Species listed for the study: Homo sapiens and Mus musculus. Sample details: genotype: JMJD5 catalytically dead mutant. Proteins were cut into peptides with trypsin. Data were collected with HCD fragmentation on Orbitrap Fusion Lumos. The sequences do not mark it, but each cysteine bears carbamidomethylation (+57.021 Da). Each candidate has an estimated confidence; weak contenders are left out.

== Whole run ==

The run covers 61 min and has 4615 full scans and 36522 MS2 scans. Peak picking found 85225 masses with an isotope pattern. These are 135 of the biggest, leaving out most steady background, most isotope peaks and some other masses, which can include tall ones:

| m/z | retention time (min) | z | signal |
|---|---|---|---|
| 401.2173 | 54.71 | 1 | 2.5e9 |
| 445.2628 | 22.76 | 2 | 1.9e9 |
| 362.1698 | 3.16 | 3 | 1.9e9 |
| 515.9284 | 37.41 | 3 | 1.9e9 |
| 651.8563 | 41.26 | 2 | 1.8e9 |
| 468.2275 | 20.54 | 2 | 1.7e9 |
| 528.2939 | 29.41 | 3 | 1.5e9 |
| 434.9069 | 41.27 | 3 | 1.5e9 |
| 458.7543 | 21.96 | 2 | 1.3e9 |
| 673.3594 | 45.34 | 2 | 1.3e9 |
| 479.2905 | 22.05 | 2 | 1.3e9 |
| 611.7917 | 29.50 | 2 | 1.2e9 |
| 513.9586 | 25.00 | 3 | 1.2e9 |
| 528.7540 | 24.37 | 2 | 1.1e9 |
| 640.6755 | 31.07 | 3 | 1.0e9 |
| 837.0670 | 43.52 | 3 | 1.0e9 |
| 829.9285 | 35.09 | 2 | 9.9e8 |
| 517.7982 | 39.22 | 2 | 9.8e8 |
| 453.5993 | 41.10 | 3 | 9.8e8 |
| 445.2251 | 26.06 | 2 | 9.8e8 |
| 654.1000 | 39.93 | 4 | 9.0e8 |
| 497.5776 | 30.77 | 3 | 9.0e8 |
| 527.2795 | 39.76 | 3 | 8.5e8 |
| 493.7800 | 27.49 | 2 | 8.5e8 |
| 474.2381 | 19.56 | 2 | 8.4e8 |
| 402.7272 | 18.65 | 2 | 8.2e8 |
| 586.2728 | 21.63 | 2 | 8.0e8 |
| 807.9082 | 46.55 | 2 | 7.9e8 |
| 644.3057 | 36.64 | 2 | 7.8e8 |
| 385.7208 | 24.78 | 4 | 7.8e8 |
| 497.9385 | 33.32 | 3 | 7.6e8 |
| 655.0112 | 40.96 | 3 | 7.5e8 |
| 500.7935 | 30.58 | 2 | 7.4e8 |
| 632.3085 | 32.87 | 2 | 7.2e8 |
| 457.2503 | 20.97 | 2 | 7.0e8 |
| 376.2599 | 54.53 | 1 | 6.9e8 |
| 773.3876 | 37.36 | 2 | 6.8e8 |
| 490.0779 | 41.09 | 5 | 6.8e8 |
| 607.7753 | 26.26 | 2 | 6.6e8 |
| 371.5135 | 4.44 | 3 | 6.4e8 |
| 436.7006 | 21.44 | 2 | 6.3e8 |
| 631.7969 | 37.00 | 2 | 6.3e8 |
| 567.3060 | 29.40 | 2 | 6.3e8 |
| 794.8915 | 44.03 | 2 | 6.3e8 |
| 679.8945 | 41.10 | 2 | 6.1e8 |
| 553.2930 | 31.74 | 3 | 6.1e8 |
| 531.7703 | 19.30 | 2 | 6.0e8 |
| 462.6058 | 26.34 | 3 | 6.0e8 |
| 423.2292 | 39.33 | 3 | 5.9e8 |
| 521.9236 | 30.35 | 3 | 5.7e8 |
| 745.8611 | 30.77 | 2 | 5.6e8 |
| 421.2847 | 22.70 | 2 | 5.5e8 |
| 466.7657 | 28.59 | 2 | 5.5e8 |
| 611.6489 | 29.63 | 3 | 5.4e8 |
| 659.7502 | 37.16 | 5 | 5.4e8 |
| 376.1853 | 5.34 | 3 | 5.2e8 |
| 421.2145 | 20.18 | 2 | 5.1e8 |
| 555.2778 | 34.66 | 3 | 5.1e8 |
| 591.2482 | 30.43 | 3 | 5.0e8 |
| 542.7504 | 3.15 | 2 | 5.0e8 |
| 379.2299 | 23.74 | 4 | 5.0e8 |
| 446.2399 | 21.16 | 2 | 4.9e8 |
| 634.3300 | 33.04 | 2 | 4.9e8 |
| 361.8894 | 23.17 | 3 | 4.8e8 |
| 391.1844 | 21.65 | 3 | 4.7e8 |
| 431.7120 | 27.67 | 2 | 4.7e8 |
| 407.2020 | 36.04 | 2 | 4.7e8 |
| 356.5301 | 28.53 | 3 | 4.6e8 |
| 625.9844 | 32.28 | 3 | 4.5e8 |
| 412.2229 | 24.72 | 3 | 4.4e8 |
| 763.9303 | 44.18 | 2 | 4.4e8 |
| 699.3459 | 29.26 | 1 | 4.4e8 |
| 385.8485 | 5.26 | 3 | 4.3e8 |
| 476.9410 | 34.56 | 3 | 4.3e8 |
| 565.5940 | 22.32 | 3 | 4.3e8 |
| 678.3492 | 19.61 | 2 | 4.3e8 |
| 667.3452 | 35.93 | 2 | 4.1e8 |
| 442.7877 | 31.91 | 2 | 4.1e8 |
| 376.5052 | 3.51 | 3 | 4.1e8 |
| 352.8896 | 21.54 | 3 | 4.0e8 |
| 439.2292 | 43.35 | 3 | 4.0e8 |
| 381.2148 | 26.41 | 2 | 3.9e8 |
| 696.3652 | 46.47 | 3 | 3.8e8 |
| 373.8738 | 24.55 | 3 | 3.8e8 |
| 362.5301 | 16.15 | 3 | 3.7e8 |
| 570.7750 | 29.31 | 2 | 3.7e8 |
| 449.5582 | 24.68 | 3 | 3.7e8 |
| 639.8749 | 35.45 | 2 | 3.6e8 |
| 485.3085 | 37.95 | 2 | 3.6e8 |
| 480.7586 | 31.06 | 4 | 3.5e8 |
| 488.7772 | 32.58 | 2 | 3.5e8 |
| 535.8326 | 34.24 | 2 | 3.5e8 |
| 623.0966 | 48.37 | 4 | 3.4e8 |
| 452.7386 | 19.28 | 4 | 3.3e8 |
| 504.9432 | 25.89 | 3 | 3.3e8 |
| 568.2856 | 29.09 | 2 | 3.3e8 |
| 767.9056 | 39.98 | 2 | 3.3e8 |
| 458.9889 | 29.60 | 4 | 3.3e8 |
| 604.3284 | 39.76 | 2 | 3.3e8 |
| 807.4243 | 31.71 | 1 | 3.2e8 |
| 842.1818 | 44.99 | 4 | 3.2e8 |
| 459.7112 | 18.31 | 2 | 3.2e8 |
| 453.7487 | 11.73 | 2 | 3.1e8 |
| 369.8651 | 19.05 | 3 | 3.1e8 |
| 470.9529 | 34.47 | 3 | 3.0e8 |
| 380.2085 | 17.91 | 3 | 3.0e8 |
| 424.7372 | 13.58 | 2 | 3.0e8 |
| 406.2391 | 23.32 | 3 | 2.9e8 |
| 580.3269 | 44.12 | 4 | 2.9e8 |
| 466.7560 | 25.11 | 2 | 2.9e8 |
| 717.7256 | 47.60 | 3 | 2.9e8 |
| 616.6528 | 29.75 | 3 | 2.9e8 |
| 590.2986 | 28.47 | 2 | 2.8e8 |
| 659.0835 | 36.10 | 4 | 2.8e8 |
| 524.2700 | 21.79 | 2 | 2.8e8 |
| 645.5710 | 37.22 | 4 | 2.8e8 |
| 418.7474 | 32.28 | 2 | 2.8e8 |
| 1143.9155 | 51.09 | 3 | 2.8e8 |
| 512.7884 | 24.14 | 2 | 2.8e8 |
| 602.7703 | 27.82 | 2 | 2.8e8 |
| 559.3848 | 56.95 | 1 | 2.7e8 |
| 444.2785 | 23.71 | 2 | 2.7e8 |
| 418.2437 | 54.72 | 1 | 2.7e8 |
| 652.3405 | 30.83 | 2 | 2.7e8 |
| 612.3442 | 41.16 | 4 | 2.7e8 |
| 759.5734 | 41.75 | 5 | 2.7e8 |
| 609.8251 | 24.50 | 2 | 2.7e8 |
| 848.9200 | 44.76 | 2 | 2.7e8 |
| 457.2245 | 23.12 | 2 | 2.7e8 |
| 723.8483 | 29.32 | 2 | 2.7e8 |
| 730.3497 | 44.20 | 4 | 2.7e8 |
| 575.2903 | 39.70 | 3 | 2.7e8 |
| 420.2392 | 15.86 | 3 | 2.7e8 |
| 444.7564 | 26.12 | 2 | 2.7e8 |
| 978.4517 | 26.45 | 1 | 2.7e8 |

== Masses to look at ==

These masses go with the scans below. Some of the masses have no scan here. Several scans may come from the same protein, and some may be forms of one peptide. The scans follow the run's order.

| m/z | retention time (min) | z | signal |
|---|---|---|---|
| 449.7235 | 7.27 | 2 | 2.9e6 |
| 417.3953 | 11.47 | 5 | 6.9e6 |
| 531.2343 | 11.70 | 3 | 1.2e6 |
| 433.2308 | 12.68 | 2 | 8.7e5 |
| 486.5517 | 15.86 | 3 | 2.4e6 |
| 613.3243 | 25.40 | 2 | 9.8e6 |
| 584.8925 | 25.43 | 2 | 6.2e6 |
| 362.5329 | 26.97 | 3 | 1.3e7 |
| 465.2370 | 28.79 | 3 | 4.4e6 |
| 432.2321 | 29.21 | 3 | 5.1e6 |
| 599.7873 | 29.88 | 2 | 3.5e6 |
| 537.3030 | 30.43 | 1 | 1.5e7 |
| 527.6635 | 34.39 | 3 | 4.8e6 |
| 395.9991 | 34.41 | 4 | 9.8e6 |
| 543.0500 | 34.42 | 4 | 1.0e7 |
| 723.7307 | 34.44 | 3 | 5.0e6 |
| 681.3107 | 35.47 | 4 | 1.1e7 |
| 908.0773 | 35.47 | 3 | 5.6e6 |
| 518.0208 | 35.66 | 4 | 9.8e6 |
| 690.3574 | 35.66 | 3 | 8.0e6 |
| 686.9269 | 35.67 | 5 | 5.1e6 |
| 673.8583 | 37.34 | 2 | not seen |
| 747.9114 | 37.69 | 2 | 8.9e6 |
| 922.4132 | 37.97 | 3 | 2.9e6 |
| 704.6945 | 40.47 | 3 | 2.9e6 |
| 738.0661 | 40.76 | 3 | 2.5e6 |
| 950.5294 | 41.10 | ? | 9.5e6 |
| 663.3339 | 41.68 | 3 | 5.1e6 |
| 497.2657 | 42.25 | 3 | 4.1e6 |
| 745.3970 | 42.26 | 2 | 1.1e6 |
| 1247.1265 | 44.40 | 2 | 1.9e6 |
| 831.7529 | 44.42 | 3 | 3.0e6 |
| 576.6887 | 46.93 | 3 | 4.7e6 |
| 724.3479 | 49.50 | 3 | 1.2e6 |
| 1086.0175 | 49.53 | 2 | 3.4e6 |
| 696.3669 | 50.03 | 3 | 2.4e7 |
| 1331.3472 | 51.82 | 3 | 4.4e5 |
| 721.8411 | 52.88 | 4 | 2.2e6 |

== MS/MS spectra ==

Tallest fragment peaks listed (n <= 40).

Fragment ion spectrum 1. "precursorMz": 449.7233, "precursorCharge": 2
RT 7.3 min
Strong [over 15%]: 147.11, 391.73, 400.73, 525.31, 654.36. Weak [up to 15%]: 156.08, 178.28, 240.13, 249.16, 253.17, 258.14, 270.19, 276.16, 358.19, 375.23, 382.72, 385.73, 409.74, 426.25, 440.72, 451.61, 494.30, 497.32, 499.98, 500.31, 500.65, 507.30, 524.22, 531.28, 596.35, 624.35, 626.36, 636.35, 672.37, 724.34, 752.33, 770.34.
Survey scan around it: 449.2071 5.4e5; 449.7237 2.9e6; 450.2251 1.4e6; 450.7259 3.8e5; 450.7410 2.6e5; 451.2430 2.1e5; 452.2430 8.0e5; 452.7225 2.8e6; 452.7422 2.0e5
Interpreted peaks: 400.73 [parent-98^2], 654.36 [b6-98], 147.11 [y1], 525.31 [b5-98], 258.14 [y2-18], 752.33 [b6], 276.16 [y2], 426.25 [b4-98], 253.17 [b2-17], 270.19 [b2], 531.28 [y5-98], 724.34 [a6], 440.72 [parent-18^2], 375.23 [y3], 524.22 [b4]
Best hit: IRSS[+79.9663]VEK
Probability correct: 0.55
Lower-ranked matches: IRS[+79.9663]SVEK (confidence 0.45)
From: Peptidyl-prolyl cis-trans isomerase G (PPIG, Q13427)

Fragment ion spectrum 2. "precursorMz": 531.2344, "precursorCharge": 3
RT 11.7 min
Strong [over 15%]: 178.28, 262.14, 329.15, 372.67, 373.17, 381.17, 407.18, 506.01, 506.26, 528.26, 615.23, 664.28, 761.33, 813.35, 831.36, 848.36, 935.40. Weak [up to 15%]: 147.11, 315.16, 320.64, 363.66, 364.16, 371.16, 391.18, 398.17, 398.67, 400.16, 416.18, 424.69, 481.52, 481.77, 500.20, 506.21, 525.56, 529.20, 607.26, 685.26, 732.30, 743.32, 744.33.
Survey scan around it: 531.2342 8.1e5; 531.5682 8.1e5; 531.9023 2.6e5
Interpreted peaks: 761.33 [y7], 381.17 [y7^2], 664.28 [y6], 831.36 [b7], 262.14 [y2], 935.40 [y9], 528.26 [b4], 329.15 [b5^2], 373.17 [y3-18], 813.35 [b7-18], 848.36 [y8], 615.23 [internal-PGTDED], 372.67 [b6^2], 407.18 [b7-18^2], 607.26 [y5], 416.18 [b7^2], 371.16 [internal-PGTD], 320.64 [b5-17^2], 364.16 [b6-17^2], 744.33 [b6], 743.32 [y7-18], 732.30 [y13^2], 506.21 [y4], 147.11 [y1], 391.18 [y3], 525.56 [parent-17^3], 529.20 [internal-FDHE], 424.69 [y8^2], 363.66 [b6-18^2], 500.20 [internal-PGTDE], 400.16 [internal-FDH]
Best hit: KFDHESSPGTDEDK
Probability correct: 0.99
Lower-ranked matches: -
From: Peptidyl-prolyl cis-trans isomerase G (PPIG, Q13427)

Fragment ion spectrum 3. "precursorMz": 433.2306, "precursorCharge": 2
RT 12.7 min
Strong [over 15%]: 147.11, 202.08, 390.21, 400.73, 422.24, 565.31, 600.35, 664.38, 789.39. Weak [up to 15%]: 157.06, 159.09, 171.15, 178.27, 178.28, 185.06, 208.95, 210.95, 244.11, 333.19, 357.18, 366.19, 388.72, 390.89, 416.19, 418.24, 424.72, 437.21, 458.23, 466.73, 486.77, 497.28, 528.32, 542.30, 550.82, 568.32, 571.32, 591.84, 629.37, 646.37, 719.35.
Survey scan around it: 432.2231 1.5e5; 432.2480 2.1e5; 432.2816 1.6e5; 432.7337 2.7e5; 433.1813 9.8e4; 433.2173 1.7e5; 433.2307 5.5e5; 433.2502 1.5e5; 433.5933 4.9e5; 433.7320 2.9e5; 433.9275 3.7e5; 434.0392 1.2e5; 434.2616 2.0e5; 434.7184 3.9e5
Interpreted peaks: 565.31 [y4], 664.38 [y5], 147.11 [y1], 202.08 [b2], 424.72 [parent-17^2], 418.24 [y3], 646.37 [y5-18], 719.35 [b6], 185.06 [b2-17]
Best hit: SNVFRDK
Probability correct: 0.98
Lower-ranked matches: -
From: Nucleolar protein 14 (NOP14, P78316)

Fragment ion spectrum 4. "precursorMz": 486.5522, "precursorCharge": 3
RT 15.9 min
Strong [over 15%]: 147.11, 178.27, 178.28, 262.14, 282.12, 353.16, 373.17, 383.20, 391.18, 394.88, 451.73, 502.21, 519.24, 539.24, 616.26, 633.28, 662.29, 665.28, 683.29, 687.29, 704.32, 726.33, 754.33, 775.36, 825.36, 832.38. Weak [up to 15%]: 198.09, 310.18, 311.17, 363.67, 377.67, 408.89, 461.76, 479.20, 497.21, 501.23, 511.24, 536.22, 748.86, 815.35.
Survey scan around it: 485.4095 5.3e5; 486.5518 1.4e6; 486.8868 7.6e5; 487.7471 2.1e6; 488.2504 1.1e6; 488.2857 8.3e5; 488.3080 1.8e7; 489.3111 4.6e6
Interpreted peaks: 704.32 [y6], 633.28 [y5], 754.33 [b8], 683.29 [b7], 353.16 [b4], 665.28 [b7-18], 687.29 [y6-17], 147.11 [y1], 616.26 [y5-17], 519.24 [y4], 539.24 [b5], 262.14 [y2], 775.36 [y7], 502.21 [y4-17], 282.12 [b3], 825.36 [b9], 726.33 [a8], 373.17 [y3-18], 391.18 [y3], 832.38 [y8], 501.23 [y4-18], 511.24 [a5], 377.67 [b8^2], 815.35 [y8-17]
Best hit: SGHAWSGAANQEDK
Probability correct: 0.99
Lower-ranked matches: -
From: Trinucleotide repeat-containing gene 6C protein (TNRC6C, Q9HCJ0)

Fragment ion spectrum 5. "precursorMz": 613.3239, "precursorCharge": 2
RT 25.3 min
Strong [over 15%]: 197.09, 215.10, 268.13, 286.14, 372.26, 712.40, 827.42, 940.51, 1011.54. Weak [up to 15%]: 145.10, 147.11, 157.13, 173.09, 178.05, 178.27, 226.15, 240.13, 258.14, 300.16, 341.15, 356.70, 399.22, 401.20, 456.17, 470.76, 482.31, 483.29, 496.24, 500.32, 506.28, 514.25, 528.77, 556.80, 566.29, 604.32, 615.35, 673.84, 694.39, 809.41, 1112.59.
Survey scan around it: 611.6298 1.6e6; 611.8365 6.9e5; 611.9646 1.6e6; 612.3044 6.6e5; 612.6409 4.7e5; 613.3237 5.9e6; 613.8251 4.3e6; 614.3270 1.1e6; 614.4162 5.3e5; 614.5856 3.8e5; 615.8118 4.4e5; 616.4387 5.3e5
Interpreted peaks: 712.40 [y6], 940.51 [y8], 268.13 [b3-18], 286.14 [b3], 215.10 [internal-DV], 604.32 [parent-18^2], 496.24 [b5-18], 356.70 [y6^2], 470.76 [y8^2], 147.11 [y1], 615.35 [y5], 694.39 [y6-18], 258.14 [a3], 566.29 [internal-PPEKN], 514.25 [b5]
Best hit: ADVEVPPEKNK
Probability correct: 0.90
Lower-ranked matches: -
From: Adipocyte enhancer-binding protein 1 (Aebp1, Q640N1, Mus musculus)

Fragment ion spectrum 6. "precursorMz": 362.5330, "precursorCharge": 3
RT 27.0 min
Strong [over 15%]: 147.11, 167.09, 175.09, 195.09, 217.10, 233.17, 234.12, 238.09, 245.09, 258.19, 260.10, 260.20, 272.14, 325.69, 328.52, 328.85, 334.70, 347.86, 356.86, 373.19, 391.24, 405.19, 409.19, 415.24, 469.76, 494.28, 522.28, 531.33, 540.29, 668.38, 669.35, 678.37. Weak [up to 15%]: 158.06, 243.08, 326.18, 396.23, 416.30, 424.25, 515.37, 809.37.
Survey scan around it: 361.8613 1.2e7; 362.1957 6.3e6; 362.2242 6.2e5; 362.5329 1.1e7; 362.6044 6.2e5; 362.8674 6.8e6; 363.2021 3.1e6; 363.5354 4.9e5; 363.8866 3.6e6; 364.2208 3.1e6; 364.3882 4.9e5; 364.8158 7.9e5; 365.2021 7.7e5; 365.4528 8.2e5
Interpreted peaks: none made
Best hit: no confident match

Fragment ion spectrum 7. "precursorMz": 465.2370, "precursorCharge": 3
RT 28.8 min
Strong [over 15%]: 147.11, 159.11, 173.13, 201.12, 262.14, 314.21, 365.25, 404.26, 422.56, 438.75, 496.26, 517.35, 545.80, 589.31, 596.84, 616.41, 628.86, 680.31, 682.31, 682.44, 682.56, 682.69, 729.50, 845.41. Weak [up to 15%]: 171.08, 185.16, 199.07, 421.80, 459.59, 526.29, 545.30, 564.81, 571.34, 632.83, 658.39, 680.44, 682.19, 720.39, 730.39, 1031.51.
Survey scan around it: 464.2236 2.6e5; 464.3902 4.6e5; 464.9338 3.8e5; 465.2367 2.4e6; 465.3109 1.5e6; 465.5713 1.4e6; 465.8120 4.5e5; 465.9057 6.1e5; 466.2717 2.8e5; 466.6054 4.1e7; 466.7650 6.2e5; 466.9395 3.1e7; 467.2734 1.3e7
Interpreted peaks: 496.26 [y8^2], 589.31 [y10^2], 545.80 [y9^2], 147.11 [y1], 438.75 [y7^2], 262.14 [y2], 632.83 [y11^2], 199.07 [b2-18], 720.39 [y6]
Best hit: ESSVDRPTFLDK
Probability correct: 0.99
Lower-ranked matches: -
From: Trinucleotide repeat-containing gene 6C protein (TNRC6C, Q9HCJ0)

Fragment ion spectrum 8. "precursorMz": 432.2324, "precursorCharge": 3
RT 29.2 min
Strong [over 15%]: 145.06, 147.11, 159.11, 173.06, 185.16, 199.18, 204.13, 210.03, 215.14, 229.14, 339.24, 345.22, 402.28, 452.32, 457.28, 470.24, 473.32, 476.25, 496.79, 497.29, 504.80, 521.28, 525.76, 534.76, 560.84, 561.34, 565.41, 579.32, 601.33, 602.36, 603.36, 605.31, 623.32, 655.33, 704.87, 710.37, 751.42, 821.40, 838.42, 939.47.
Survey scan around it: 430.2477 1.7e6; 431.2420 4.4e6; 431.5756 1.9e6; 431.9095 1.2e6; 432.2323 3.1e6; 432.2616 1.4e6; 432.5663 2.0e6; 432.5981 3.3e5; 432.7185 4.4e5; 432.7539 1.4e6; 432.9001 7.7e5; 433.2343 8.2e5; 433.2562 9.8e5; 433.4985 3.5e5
Interpreted peaks: 199.18 [a2], 147.11 [y1], 710.37 [y5], 525.76 [y8-18^2], 838.42 [y6], 939.47 [y7], 534.76 [y8^2], 579.32 [y4], 821.40 [y6-17], 470.24 [y7^2]
Best hit: LIETQMERFK
Probability correct: 0.99
Lower-ranked matches: -
From: CCR4-NOT transcription complex subunit 3 (CNOT3, O75175)

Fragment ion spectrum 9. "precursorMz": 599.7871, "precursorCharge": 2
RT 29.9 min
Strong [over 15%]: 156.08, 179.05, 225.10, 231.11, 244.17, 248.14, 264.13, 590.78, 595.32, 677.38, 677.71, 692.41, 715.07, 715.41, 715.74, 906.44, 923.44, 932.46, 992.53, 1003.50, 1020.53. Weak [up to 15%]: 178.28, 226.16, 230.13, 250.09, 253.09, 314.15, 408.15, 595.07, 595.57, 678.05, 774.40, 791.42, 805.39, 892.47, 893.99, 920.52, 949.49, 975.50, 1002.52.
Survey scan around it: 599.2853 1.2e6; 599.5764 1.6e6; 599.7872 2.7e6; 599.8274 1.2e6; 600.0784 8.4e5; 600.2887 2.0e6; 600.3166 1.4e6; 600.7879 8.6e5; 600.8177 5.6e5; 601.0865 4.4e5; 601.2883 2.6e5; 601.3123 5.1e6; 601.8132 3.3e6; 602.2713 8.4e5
Interpreted peaks: 923.44 [y8], 179.05 [y1], 590.78 [parent-18^2], 1020.53 [b9], 248.14 [a2], 1003.50 [b9-17], 992.53 [a9], 932.46 [b8-17], 949.49 [b8], 250.09 [y2], 892.47 [b7], 791.42 [b6], 1002.52 [b9-18], 408.15 [y4], 774.40 [b6-17]
Best hit: QFPRYVTGAC
Probability correct: 0.99
Lower-ranked matches: -
From: Cyclin-K (CCNK, O75909)

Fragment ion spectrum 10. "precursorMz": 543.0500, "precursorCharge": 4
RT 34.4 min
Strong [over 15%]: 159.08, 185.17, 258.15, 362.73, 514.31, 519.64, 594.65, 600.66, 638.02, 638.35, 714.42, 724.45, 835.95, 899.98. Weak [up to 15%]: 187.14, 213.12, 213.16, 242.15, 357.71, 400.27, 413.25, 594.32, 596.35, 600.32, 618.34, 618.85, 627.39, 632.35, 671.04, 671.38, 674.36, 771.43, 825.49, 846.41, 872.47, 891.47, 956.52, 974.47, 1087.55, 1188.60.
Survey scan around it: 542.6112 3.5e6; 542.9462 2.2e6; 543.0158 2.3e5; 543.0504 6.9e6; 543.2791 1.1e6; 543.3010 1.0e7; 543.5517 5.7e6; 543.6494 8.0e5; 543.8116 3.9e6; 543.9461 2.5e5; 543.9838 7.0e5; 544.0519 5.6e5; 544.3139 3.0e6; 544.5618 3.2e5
Interpreted peaks: 724.45 [y6], 362.73 [y6^2], 899.98 [y15^2], 835.95 [y14^2], 159.08 [b2], 638.35 [y16^3 13C], 185.17 [internal-VL-28], 514.31 [y4], 258.15 [b3], 638.02 [y16^3], 600.66 [y15^3 13C], 600.32 [y15^3], 671.38 [y17^3 13C], 825.49 [y7], 891.47 [y15-17^2], 627.39 [y5], 771.43 [y13^2], 400.27 [y3], 413.25 [y7^2], 242.15 [internal-LQ], 213.16 [internal-VL], 956.52 [y16^2], 671.04 [y17^3]
Best hit: SAVLQEARVFNETPINPRK
Probability correct: 0.99
Lower-ranked matches: -
From: Coatomer subunit gamma-1 (COPG1, Q9Y678)

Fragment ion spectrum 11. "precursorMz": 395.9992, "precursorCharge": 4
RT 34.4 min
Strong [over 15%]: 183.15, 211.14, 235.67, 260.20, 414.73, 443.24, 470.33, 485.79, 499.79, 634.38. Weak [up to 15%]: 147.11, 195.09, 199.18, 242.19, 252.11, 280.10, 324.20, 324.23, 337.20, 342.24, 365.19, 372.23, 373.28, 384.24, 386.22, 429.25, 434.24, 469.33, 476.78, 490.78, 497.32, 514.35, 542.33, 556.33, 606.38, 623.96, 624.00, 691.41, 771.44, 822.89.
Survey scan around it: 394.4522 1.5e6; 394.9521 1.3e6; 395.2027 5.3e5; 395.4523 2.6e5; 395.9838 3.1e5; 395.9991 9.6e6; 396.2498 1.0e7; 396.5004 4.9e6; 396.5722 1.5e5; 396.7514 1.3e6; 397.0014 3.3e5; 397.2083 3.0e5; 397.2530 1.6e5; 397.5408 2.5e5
Interpreted peaks: 443.24 [b9^2], 499.79 [b10^2], 470.33 [y4], 634.38 [b6], 260.20 [y2], 235.67 [y4^2], 414.73 [b8^2], 183.15 [internal-LP-28], 211.14 [internal-LP], 386.22 [b7^2], 373.28 [y3], 147.11 [y1], 606.38 [a6], 324.23 [internal-LLP], 252.11 [internal-HGG], 497.32 [b5], 556.33 [b11^2], 434.24 [b9-18^2], 242.19 [y2-18], 469.33 [a5], 490.78 [b10-18^2], 384.24 [b4], 365.19 [internal-HGGL], 195.09 [internal-HG], 771.44 [b7]
Best hit: RGIGIHHGGLLPILK
Probability correct: 0.99
Lower-ranked matches: -
From: Exosome RNA helicase MTR4 (MTREX, P42285)

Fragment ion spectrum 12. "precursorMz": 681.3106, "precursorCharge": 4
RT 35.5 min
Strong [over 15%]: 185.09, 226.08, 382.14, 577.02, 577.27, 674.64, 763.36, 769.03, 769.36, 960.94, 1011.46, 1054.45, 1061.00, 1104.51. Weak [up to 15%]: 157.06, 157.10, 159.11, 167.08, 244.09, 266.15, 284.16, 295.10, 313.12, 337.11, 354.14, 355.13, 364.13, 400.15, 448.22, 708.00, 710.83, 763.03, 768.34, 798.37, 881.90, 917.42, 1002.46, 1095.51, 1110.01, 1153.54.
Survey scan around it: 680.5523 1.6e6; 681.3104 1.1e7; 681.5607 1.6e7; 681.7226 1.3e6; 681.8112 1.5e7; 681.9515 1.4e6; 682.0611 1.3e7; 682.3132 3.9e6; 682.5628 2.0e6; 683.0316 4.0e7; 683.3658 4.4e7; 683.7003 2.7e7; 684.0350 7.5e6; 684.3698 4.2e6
Interpreted peaks: 769.36 [y19^3 13C], 769.03 [y19^3], 1011.46 [y16^2], 1104.51 [y18^2], 960.94 [y15^2], 226.08 [b2-18], 1054.45 [y7], 1061.00 [y17^2], 185.09 [internal-SP], 674.64 [y16^3], 917.42 [y14^2], 881.90 [y13^2], 266.15 [internal-PSV-18], 313.12 [b3-18], 157.10 [internal-SP-28], 244.09 [b2], 354.14 [internal-DHT], 710.83 [y10^2], 400.15 [b4-18], 1002.46 [y16-18^2], 448.22 [y3], 167.08 [internal-SP-18], 768.34 [y11^2], 284.16 [internal-PSV], 1095.51 [y18-18^2]
Best hit: ENSSPSVTSANLDHTKPCWYWDK
Probability correct: 0.99
Lower-ranked matches: -
From: Cyclin-K (CCNK, O75909)

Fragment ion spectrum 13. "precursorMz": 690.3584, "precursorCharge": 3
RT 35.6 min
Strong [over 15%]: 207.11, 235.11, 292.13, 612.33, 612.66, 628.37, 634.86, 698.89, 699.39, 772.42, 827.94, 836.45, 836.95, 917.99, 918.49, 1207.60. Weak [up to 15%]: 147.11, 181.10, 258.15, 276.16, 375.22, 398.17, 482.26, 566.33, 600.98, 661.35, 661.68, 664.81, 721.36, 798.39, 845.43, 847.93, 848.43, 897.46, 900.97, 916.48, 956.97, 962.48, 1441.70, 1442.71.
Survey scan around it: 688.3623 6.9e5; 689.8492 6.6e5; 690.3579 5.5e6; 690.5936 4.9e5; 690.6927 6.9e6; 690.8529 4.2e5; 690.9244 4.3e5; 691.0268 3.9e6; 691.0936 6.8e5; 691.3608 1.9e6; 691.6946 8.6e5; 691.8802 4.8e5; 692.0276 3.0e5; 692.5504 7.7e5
Interpreted peaks: 918.49 [y15^2 13C], 207.11 [a2], 917.99 [y15^2], 772.42 [y13^2], 836.95 [y14^2 13C], 628.37 [y6], 836.45 [y14^2], 612.66 [y15^3 13C], 235.11 [b2], 612.33 [y15^3], 699.39 [y12^2 13C], 827.94 [y14-17^2], 634.86 [y11^2], 698.89 [y12^2], 292.13 [internal-YQ], 258.15 [y2-18], 276.16 [y2], 721.36 [b11^2], 848.43 [b14^2 13C], 147.11 [y1], 661.68 [y16^3 13C], 664.81 [b10^2], 375.22 [y3], 847.93 [b14^2], 1442.71 [b11 13C], 798.39 [b13^2], 566.33 [y10^2], 1441.70 [b11], 482.26 [internal-PGVVE], 398.17 [b3], 897.46 [b15^2], 661.35 [y16^3]
Best hit: SFYQFQHYRAIPGVVEK
Probability correct: 0.99
Lower-ranked matches: -
From: Exosome RNA helicase MTR4 (MTREX, P42285)

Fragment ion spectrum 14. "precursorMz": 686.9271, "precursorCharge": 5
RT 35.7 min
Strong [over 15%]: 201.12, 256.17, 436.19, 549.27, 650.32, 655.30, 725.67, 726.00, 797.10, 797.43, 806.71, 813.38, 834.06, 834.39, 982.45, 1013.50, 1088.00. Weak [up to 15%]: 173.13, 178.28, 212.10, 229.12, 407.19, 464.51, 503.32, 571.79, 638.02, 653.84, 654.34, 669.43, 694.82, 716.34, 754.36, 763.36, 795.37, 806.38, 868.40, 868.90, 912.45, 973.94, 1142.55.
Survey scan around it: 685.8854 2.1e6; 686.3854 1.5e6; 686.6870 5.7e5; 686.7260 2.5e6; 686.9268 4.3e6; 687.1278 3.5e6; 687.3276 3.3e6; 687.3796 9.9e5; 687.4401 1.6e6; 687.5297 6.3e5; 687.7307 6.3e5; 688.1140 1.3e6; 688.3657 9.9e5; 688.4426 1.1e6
Interpreted peaks: 813.38 [y6], 726.00 [b18^3 13C], 725.67 [b18^3], 650.32 [y5], 982.45 [b16^2], 1013.50 [y8], 806.71 [b20^3 13C], 655.30 [b16^3], 436.19 [y3], 201.12 [a2], 549.27 [y4], 1088.00 [b18^2], 763.36 [b19^3], 912.45 [y7], 229.12 [b2], 806.38 [b20^3], 973.94 [b16-17^2], 407.19 [y6^2], 212.10 [internal-PN], 795.37 [y6-18], 1142.55 [y9]
Best hit: VEAFEHRMYSHPLHNDPNLETVYTLCEK as its M+1 isotope
Probability correct: 0.90
Lower-ranked matches: -
From: Exosome RNA helicase MTR4 (MTREX, P42285)

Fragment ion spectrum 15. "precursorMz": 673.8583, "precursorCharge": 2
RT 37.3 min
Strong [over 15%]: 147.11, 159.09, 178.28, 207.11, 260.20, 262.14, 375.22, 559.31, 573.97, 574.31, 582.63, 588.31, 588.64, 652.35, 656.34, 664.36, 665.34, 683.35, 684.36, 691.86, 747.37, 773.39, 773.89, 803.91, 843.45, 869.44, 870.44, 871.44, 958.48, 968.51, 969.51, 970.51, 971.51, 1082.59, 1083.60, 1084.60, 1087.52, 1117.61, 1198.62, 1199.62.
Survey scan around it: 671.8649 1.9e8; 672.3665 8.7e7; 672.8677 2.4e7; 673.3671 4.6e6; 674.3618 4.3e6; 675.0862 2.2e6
Interpreted peaks: none made
Best hit: no reliable match

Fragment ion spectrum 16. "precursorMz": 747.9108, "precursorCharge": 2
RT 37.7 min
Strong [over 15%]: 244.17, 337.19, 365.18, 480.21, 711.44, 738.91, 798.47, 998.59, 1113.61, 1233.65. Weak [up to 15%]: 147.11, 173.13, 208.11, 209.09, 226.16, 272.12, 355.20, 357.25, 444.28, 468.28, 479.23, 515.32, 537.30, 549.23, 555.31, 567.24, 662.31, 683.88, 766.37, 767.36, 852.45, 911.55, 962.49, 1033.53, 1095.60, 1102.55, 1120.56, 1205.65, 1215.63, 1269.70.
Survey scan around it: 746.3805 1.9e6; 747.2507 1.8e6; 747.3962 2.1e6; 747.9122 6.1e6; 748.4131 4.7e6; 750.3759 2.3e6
Interpreted peaks: 738.91 [parent-18^2], 244.17 [y2], 1113.61 [y11], 798.47 [y8], 711.44 [y7], 998.59 [y10], 1233.65 [b13-18], 365.18 [b4-17], 480.21 [b5-17], 911.55 [y9], 567.24 [b6-17], 1120.56 [b12-18], 1269.70 [y13], 272.12 [internal-GVD], 444.28 [y4], 226.16 [y2-18], 515.32 [y5], 683.88 [y14^2], 766.37 [b8-18], 209.09 [b2-17], 1095.60 [y11-18], 357.25 [y3], 208.11 [b2-18], 767.36 [b8-17], 479.23 [b5-18], 147.11 [y1], 962.49 [b10-18], 1033.53 [b11-18], 355.20 [internal-SPVA], 468.28 [internal-PVASL]
Best hit: QPGVDSLSPVASLPK
Probability correct: 0.99
Lower-ranked matches: -
From: Zinc finger MYM-type protein 2 (ZMYM2, Q9UBW7)

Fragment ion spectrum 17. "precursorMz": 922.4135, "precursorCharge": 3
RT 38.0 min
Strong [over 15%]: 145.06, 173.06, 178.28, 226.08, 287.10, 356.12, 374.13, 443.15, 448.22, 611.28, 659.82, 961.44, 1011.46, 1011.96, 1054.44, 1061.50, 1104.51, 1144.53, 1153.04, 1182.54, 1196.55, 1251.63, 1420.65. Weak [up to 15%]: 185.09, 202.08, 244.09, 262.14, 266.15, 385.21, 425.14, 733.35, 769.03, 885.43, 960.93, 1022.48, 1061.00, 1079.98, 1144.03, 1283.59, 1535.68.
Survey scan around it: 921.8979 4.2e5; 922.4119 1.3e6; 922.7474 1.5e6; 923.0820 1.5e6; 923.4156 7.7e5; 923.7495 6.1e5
Relative to scan 12, this peptide measures about 43.01 Da heavier. Recurring here: that scan's y3, y7, y15^2, y16^2, y17^2 and y18^2. Shifted by that mass: scan 12's b2 to 287.10.
Interpreted peaks: 1153.04 [y19^2], 356.12 [b3-18], 1054.44 [y7], 173.06 [b1], 443.15 [b4-18], 1011.96 [y16^2 13C], 287.10 [b2], 1011.46 [y16^2], 1196.55 [y20^2], 374.13 [b3], 448.22 [y3], 1144.53 [y19-17^2], 145.06 [a1], 1420.65 [y10], 961.44 [y15^2 13C], 611.28 [y4], 1104.51 [y18^2], 1061.50 [y17^2 13C], 1182.54 [y8], 1144.03 [y19-18^2], 1535.68 [y11], 1283.59 [y9], 202.08 [internal-NS], 960.93 [y15^2], 1061.00 [y17^2], 262.14 [y2], 385.21 [internal-PSVT], 185.09 [internal-SP]
Best hit: [+43.0058]-ENSSPSVTSANLDHTKPCWYWDK
Probability correct: 0.90
Lower-ranked matches: -
From: Cyclin-K (CCNK, O75909)

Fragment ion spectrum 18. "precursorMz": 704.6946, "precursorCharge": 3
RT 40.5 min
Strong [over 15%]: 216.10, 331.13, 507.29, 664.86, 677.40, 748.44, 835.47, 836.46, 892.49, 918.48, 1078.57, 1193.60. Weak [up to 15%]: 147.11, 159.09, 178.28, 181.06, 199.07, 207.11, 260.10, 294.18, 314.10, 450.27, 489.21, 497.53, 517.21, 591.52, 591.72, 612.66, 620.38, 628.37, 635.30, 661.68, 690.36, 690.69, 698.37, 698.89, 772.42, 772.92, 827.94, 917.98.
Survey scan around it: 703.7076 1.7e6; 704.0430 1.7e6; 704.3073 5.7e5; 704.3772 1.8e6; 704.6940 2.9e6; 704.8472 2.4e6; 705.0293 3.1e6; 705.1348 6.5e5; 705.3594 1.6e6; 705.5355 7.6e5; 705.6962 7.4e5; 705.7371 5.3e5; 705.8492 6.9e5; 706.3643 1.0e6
Interpreted peaks: 918.48 [y15^2 13C], 836.46 [y14^2], 772.92 [y13^2 13C], 917.98 [y15^2], 772.42 [y13^2], 628.37 [y6], 147.11 [y1], 260.10 [b2-18], 827.94 [y14-17^2], 698.89 [y12^2]
Best hit: [+43.0058]-SFYQFQHYRAIPGVVEK
Probability correct: 0.40
Lower-ranked matches: -
From: Exosome RNA helicase MTR4 (MTREX, P42285), if the peptide is right

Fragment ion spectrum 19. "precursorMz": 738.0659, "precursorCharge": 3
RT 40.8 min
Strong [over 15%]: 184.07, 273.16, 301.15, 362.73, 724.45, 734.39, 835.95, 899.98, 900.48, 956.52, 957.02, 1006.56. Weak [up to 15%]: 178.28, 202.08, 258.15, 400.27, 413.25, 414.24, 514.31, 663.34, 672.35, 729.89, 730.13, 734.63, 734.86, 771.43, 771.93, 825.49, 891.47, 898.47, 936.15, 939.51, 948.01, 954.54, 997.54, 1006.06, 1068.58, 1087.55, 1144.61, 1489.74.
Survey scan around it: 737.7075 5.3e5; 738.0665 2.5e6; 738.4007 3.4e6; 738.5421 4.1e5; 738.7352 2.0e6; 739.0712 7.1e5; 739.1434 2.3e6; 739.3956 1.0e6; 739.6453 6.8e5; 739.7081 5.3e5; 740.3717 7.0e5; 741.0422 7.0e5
Against scan 10, the neutral mass is about 43.00 Da heavier. The peaks in common include that scan's y6, y6^2, y7, y7^2, y13^2, y14^2, y15^2 and y16^2. Shifted by that mass: scan 10's b2 to 202.08, b3 to 301.15.
Interpreted peaks: 957.02 [y16^2 13C], 956.52 [y16^2], 900.48 [y15^2 13C], 724.45 [y6], 899.98 [y15^2], 301.15 [b3], 184.07 [b2-18], 835.95 [y14^2], 273.16 [a3], 362.73 [y6^2], 1006.56 [y17^2 13C], 891.47 [y15-17^2], 771.93 [y13^2 13C], 825.49 [y7], 997.54 [b9], 771.43 [y13^2], 414.24 [b4], 202.08 [b2], 1006.06 [y17^2], 948.01 [y16-17^2], 1068.58 [y9], 954.54 [y8], 1144.61 [b10], 413.25 [y7^2], 400.27 [y3], 514.31 [y4], 898.47 [b8]
Best hit: [+43.0058]-SAVLQEARVFNETPINPRK
Probability correct: 0.90
Lower-ranked matches: -
From: Coatomer subunit gamma-1 (COPG1, Q9Y678)

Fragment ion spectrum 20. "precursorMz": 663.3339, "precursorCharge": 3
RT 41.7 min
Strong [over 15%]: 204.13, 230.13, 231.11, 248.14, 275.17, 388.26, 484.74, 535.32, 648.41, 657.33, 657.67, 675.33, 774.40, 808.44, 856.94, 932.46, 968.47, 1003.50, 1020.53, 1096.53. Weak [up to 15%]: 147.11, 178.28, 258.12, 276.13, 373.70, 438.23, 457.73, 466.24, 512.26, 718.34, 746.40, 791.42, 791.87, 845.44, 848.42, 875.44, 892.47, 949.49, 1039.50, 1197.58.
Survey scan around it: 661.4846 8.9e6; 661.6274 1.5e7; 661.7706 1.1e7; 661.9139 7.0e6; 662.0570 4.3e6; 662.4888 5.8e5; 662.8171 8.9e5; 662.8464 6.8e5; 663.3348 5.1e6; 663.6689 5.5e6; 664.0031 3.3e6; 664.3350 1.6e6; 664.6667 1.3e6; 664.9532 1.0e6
Compared with scan 9, this peptide measures about 789.42 Da heavier. Recurring here: that scan's b6, b7, b8 and b9. Shifted by that mass: that scan's y1 to 968.47 (y8 here), y2 to 1039.50 (y9 here), y4 to 1197.58 (y11 here).
Interpreted peaks: 657.67 [parent-18^3 13C], 856.94 [y15^2], 657.33 [parent-18^3], 808.44 [y7], 275.17 [y3], 968.47 [y8], 248.14 [a2], 204.13 [y2], 535.32 [y5], 1003.50 [b9-17], 648.41 [y6], 932.46 [b8-17], 388.26 [y4], 1096.53 [y10], 484.74 [y8^2], 1020.53 [b9], 774.40 [b6-17], 675.33 [b5-17], 1197.58 [y11], 718.34 [b12-18^2], 791.87 [b13-18^2], 791.42 [b6], 276.13 [b2], 949.49 [b8], 258.12 [b2-18], 875.44 [b7-17], 147.11 [y1], 512.26 [b4-17], 1039.50 [y9], 466.24 [b8-18^2], 892.47 [b7], 438.23 [b7-17^2]
Best hit: QFPRYVTGACCLFLAGK
Probability correct: 0.99
Lower-ranked matches: -
From: Cyclin-K (CCNK, O75909)

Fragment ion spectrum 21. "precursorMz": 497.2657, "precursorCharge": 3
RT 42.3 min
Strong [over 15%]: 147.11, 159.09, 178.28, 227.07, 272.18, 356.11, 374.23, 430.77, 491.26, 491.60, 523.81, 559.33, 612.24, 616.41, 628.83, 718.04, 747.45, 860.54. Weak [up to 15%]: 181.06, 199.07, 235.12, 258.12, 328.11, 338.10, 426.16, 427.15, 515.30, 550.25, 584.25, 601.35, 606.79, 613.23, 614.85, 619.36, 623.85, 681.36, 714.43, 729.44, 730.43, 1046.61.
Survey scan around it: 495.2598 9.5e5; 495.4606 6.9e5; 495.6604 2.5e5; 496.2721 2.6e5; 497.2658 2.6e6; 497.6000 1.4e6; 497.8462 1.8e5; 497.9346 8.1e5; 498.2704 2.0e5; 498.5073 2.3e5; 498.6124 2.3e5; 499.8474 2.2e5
Interpreted peaks: 747.45 [y6], 430.77 [y7^2], 491.60 [parent-18^3 13C], 491.26 [parent-18^3], 523.81 [y8^2], 159.09 [imm. W], 860.54 [y7], 616.41 [y5], 374.23 [y6^2], 356.11 [b3-17], 559.33 [y9^2], 227.07 [b2-17], 147.11 [y1], 612.24 [b5-18], 613.23 [b5-17], 681.36 [y11^2], 426.16 [b4-18], 427.15 [b4-17], 258.12 [internal-AW], 623.85 [y10^2], 614.85 [y10-18^2], 550.25 [b9-18^2], 606.79 [b10-18^2], 515.30 [y8-17^2], 730.43 [y6-17], 729.44 [y6-18], 1046.61 [y8]
Best hit: QDEAWIMSRLIK
Probability correct: 0.99
Lower-ranked matches: -
From: Trinucleotide repeat-containing gene 6C protein (TNRC6C, Q9HCJ0)

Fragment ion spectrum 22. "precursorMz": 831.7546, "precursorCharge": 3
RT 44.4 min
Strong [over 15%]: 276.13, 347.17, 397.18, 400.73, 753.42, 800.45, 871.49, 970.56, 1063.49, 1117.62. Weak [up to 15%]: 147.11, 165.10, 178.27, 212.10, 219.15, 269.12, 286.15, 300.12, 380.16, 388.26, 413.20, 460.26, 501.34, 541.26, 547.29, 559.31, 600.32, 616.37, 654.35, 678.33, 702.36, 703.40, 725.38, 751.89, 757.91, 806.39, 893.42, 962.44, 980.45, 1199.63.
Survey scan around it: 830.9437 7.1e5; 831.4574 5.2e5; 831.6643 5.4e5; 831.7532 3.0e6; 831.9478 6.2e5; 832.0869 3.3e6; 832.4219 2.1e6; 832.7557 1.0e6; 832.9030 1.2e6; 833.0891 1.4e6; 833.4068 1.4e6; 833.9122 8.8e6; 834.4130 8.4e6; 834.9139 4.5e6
Interpreted peaks: 800.45 [y7], 871.49 [y8], 970.56 [y9], 347.17 [b3], 276.13 [b2], 1117.62 [y10], 400.73 [y7^2], 397.18 [internal-PNGQ], 541.26 [internal-PSDIQ], 501.34 [y4], 388.26 [y3], 703.40 [y6], 980.45 [b9], 460.26 [b4], 654.35 [internal-PSDIQL], 806.39 [b7], 212.10 [internal-PN], 962.44 [b9-18], 269.12 [internal-PNG], 300.12 [internal-PSD], 678.33 [b6], 147.11 [y1], 413.20 [internal-PSDI], 893.42 [b8], 547.29 [b5], 616.37 [y5]
Best hit: FQALSMQSSPNGQFVAPSDIQLK
Probability correct: 0.99
Lower-ranked matches: -
From: Zinc finger MYM-type protein 2 (ZMYM2, Q9UBW7)

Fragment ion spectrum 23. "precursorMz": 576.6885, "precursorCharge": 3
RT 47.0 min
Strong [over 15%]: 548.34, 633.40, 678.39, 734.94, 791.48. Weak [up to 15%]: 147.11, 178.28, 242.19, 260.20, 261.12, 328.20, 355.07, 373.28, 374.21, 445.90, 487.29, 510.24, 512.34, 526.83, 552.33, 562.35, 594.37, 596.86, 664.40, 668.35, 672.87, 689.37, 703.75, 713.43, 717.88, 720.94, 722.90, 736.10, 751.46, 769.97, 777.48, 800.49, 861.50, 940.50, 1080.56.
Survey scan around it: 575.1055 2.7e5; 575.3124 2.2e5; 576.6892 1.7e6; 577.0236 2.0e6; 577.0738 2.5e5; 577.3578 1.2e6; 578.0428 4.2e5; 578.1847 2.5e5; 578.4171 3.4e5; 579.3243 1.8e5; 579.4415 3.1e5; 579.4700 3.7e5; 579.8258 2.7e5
Interpreted peaks: 548.34 [b9^2], 734.94 [b12^2], 678.39 [b11^2], 633.40 [y5], 791.48 [b13^2], 147.11 [y1], 260.20 [y2], 596.86 [b10^2], 374.21 [internal-PYL], 373.28 [y3], 328.20 [b5^2], 242.19 [y2-18], 487.29 [internal-PYLL], 261.12 [internal-PY], 751.46 [b6-17], 861.50 [y7]
Best hit: [+43.0058]-VRVTRLVLDPYLLK
Probability correct: 0.70
Lower-ranked matches: -
From: Small ribosomal subunit protein uS17m (MRPS17, Q9Y2R5), if the peptide is right

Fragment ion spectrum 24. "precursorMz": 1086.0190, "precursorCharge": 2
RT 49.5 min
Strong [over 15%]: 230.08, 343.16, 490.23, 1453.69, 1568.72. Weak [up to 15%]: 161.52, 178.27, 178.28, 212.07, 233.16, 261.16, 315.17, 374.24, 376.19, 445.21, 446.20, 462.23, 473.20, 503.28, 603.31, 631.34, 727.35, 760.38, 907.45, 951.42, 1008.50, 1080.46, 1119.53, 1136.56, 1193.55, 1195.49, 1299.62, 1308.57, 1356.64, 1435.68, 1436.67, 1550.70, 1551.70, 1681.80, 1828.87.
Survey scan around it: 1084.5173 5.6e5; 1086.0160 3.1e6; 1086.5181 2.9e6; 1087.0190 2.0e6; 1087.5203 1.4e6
Interpreted peaks: 1453.69 [y12], 343.16 [b3], 230.08 [b2], 1568.72 [y13], 490.23 [b4], 1681.80 [y14], 1008.50 [y8], 315.17 [a3], 727.35 [y12^2], 1356.64 [y11], 1436.67 [y12-17], 261.16 [y2], 907.45 [y7], 1136.56 [y9], 760.38 [y6], 1828.87 [y15], 376.19 [internal-FID], 631.34 [y5], 446.20 [internal-PGYQ], 1299.62 [y10], 603.31 [b5], 212.07 [b2-18], 1435.68 [y12-18], 503.28 [y4], 374.24 [y3], 1119.53 [y9-17], 1551.70 [y13-17], 462.23 [a4], 1550.70 [y13-18], 473.20 [b4-17]
Best hit: DNIFIDPGYQTFEQELNK
Probability correct: 0.99
Lower-ranked matches: -
From: Zinc finger MYM-type protein 2 (ZMYM2, Q9UBW7)

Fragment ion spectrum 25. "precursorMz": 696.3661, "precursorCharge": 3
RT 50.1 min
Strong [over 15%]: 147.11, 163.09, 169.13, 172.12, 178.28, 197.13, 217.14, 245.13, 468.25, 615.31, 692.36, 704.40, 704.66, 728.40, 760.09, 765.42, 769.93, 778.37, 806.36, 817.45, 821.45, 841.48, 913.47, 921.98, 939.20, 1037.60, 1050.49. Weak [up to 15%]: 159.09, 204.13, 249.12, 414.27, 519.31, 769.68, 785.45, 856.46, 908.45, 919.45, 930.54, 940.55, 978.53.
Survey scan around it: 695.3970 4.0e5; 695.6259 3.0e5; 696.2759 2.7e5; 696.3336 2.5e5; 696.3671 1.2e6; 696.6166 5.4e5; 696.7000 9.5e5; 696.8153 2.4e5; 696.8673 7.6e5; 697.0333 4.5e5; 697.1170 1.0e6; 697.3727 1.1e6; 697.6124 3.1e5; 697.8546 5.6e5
Interpreted peaks: 1037.60 [y9], 217.14 [a2], 921.98 [y15^2], 1050.49 [b8], 841.48 [y7], 728.40 [y6], 615.31 [y5], 245.13 [b2], 169.13 [internal-PV-28], 913.47 [y15-17^2], 197.13 [internal-PV], 468.25 [y4], 147.11 [y1], 519.31 [y9^2], 940.55 [y8], 978.53 [y16^2], 856.46 [y14^2]
Best hit: MIMERNFQPVIIFSFSK
Probability correct: 0.99
Lower-ranked matches: -
From: Exosome RNA helicase MTR4 (MTREX, P42285)

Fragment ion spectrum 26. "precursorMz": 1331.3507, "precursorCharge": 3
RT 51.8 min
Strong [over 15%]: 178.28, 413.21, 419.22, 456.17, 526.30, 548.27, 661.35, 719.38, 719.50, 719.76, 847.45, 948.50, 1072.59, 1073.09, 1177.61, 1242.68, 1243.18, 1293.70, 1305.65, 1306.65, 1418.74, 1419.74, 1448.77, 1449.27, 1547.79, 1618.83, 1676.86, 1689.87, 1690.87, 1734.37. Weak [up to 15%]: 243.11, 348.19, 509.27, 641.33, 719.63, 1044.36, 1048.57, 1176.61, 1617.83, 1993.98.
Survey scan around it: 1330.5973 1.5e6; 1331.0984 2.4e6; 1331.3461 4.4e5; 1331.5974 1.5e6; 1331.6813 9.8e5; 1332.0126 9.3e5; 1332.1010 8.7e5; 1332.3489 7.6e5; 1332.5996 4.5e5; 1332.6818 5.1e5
Interpreted peaks: 1073.09 [y19^2 13C], 1449.27 [y27^2 13C], 1072.59 [y19^2], 1243.18 [y23^2 13C], 1242.68 [y23^2], 1618.83 [y30-18^2], 1448.77 [y27^2], 526.30 [b5], 413.21 [b4], 456.17 [internal-DPEN], 641.33 [b6], 509.27 [b5-17]
Best hit: GLQNIDPENDPDVTPGSVPTGPTINTTIQDVNRYLLK
Probability correct: 0.60
Lower-ranked matches: -
From: Trinucleotide repeat-containing gene 6C protein (TNRC6C, Q9HCJ0), if the peptide is right

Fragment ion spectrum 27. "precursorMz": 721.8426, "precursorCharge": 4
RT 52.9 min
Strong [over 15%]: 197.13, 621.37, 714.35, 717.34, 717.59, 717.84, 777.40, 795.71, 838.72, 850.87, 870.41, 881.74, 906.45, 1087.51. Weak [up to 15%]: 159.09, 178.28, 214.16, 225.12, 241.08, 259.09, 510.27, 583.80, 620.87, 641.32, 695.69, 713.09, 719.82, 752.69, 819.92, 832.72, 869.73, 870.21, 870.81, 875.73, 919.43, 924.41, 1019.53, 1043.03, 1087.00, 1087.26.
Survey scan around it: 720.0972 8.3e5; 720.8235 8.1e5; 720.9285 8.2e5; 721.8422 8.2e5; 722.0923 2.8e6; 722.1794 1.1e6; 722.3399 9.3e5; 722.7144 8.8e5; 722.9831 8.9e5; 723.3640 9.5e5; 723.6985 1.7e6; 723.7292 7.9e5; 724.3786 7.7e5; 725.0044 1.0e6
Interpreted peaks: 717.59 [parent-17^4], 717.84 [parent-17^4 13C], 717.34 [parent-18^4], 881.74 [y22^3], 906.45 [y7], 795.71 [y20^3], 838.72 [y21^3], 850.87 [b15-18^2], 714.35 [y18^3], 777.40 [y6], 752.69 [y19^3], 924.41 [b16-18^2], 214.16 [a2], 1019.53 [y8], 583.80 [y9^2], 225.12 [b2-17], 719.82 [b13-18^2], 819.92 [y13^2], 641.32 [y10^2], 510.27 [y8^2], 919.43 [y23^3], 259.09 [internal-EE], 241.08 [internal-EE-18]
Best hit: QLEEEDGSRDSPLFDFIESCLRNK
Probability correct: 0.99
Lower-ranked matches: -
From: Coatomer subunit gamma-1 (COPG1, Q9Y678)

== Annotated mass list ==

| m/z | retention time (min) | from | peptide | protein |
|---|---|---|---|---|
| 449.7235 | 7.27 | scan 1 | IRSS[+79.9663]VEK (site uncertain) | PPIG |
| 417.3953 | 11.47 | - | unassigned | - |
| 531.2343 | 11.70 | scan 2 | KFDHESSPGTDEDK | PPIG |
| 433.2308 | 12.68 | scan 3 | SNVFRDK | NOP14 |
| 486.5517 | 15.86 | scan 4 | SGHAWSGAANQEDK | TNRC6C |
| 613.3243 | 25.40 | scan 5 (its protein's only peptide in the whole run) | ADVEVPPEKNK | Aebp1 (rests on one peptide) |
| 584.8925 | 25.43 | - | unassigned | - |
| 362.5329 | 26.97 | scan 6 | unassigned | - |
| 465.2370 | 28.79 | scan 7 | ESSVDRPTFLDK | TNRC6C |
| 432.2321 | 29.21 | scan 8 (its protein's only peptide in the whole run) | LIETQMERFK | CNOT3 (rests on one peptide) |
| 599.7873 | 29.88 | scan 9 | QFPRYVTGAC | CCNK |
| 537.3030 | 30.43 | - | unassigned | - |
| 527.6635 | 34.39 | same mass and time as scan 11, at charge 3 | RGIGIHHGGLLPILK | MTREX |
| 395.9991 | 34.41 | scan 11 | RGIGIHHGGLLPILK | MTREX |
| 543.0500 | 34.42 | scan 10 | SAVLQEARVFNETPINPRK | COPG1 |
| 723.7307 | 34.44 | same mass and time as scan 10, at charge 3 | SAVLQEARVFNETPINPRK | COPG1 |
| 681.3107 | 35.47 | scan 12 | ENSSPSVTSANLDHTKPCWYWDK | CCNK |
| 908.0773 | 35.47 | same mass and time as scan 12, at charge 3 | ENSSPSVTSANLDHTKPCWYWDK | CCNK |
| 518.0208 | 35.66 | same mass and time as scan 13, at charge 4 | SFYQFQHYRAIPGVVEK | MTREX |
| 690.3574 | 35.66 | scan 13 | SFYQFQHYRAIPGVVEK | MTREX |
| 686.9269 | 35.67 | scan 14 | VEAFEHRMYSHPLHNDPNLETVYTLCEK as its M+1 isotope | MTREX |
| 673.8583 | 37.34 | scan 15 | unassigned | - |
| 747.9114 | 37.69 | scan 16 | QPGVDSLSPVASLPK | ZMYM2 |
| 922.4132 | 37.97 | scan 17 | [+43.0058]-ENSSPSVTSANLDHTKPCWYWDK | CCNK |
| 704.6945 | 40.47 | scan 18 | [+43.0058]-SFYQFQHYRAIPGVVEK (only a guess) | MTREX, if the peptide is right |
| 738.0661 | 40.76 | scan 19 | [+43.0058]-SAVLQEARVFNETPINPRK | COPG1 |
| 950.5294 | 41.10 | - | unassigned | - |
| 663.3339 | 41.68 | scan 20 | QFPRYVTGACCLFLAGK | CCNK |
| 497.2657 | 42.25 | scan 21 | QDEAWIMSRLIK | TNRC6C |
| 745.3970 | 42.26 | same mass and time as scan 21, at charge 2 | QDEAWIMSRLIK | TNRC6C |
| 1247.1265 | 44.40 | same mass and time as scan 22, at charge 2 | FQALSMQSSPNGQFVAPSDIQLK | ZMYM2 |
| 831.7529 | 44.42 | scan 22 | FQALSMQSSPNGQFVAPSDIQLK | ZMYM2 |
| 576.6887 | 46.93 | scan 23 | [+43.0058]-VRVTRLVLDPYLLK (uncertain) | MRPS17, if the peptide is right |
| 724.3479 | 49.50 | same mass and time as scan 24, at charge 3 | DNIFIDPGYQTFEQELNK | ZMYM2 |
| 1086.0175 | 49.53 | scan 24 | DNIFIDPGYQTFEQELNK | ZMYM2 |
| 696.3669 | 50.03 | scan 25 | MIMERNFQPVIIFSFSK | MTREX |
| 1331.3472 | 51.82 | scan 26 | GLQNIDPENDPDVTPGSVPTGPTINTTIQDVNRYLLK (uncertain) | TNRC6C, if the peptide is right |
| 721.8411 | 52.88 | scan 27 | QLEEEDGSRDSPLFDFIESCLRNK | COPG1 |

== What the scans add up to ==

- Scans 1 and 2: 2 peptides of Peptidyl-prolyl cis-trans isomerase G (PPIG, Q13427). These scans cover residues 714-720 and 739-752 of its 754 residues.
- Scans 4, 7 and 21: 3 peptides of Trinucleotide repeat-containing gene 6C protein (TNRC6C, Q9HCJ0). These scans cover residues 764-777, 1141-1152 and 1216-1227 of its 1936 residues. Scan 26 may belong here too.
- Scans 9, 12, 17 and 20: 3 peptides of Cyclin-K (CCNK, O75909). These scans cover residues 6-28 and 89-105 of its 580 residues.
- Scans 10, 19 and 27: 2 peptides of Coatomer subunit gamma-1 (COPG1, Q9Y678). These scans cover residues 25-43 and 239-262 of its 874 residues.
- Scans 11, 13, 14 and 25: 4 peptides of Exosome RNA helicase MTR4 (MTREX, P42285). These scans cover residues 380-396, 450-464, 588-604 and 797-824 of its 1042 residues. Scan 18 may belong here too.
- Scans 16, 22 and 24: 3 peptides of Zinc finger MYM-type protein 2 (ZMYM2, Q9UBW7). These scans cover residues 298-312, 616-638 and 1160-1177 of its 1377 residues.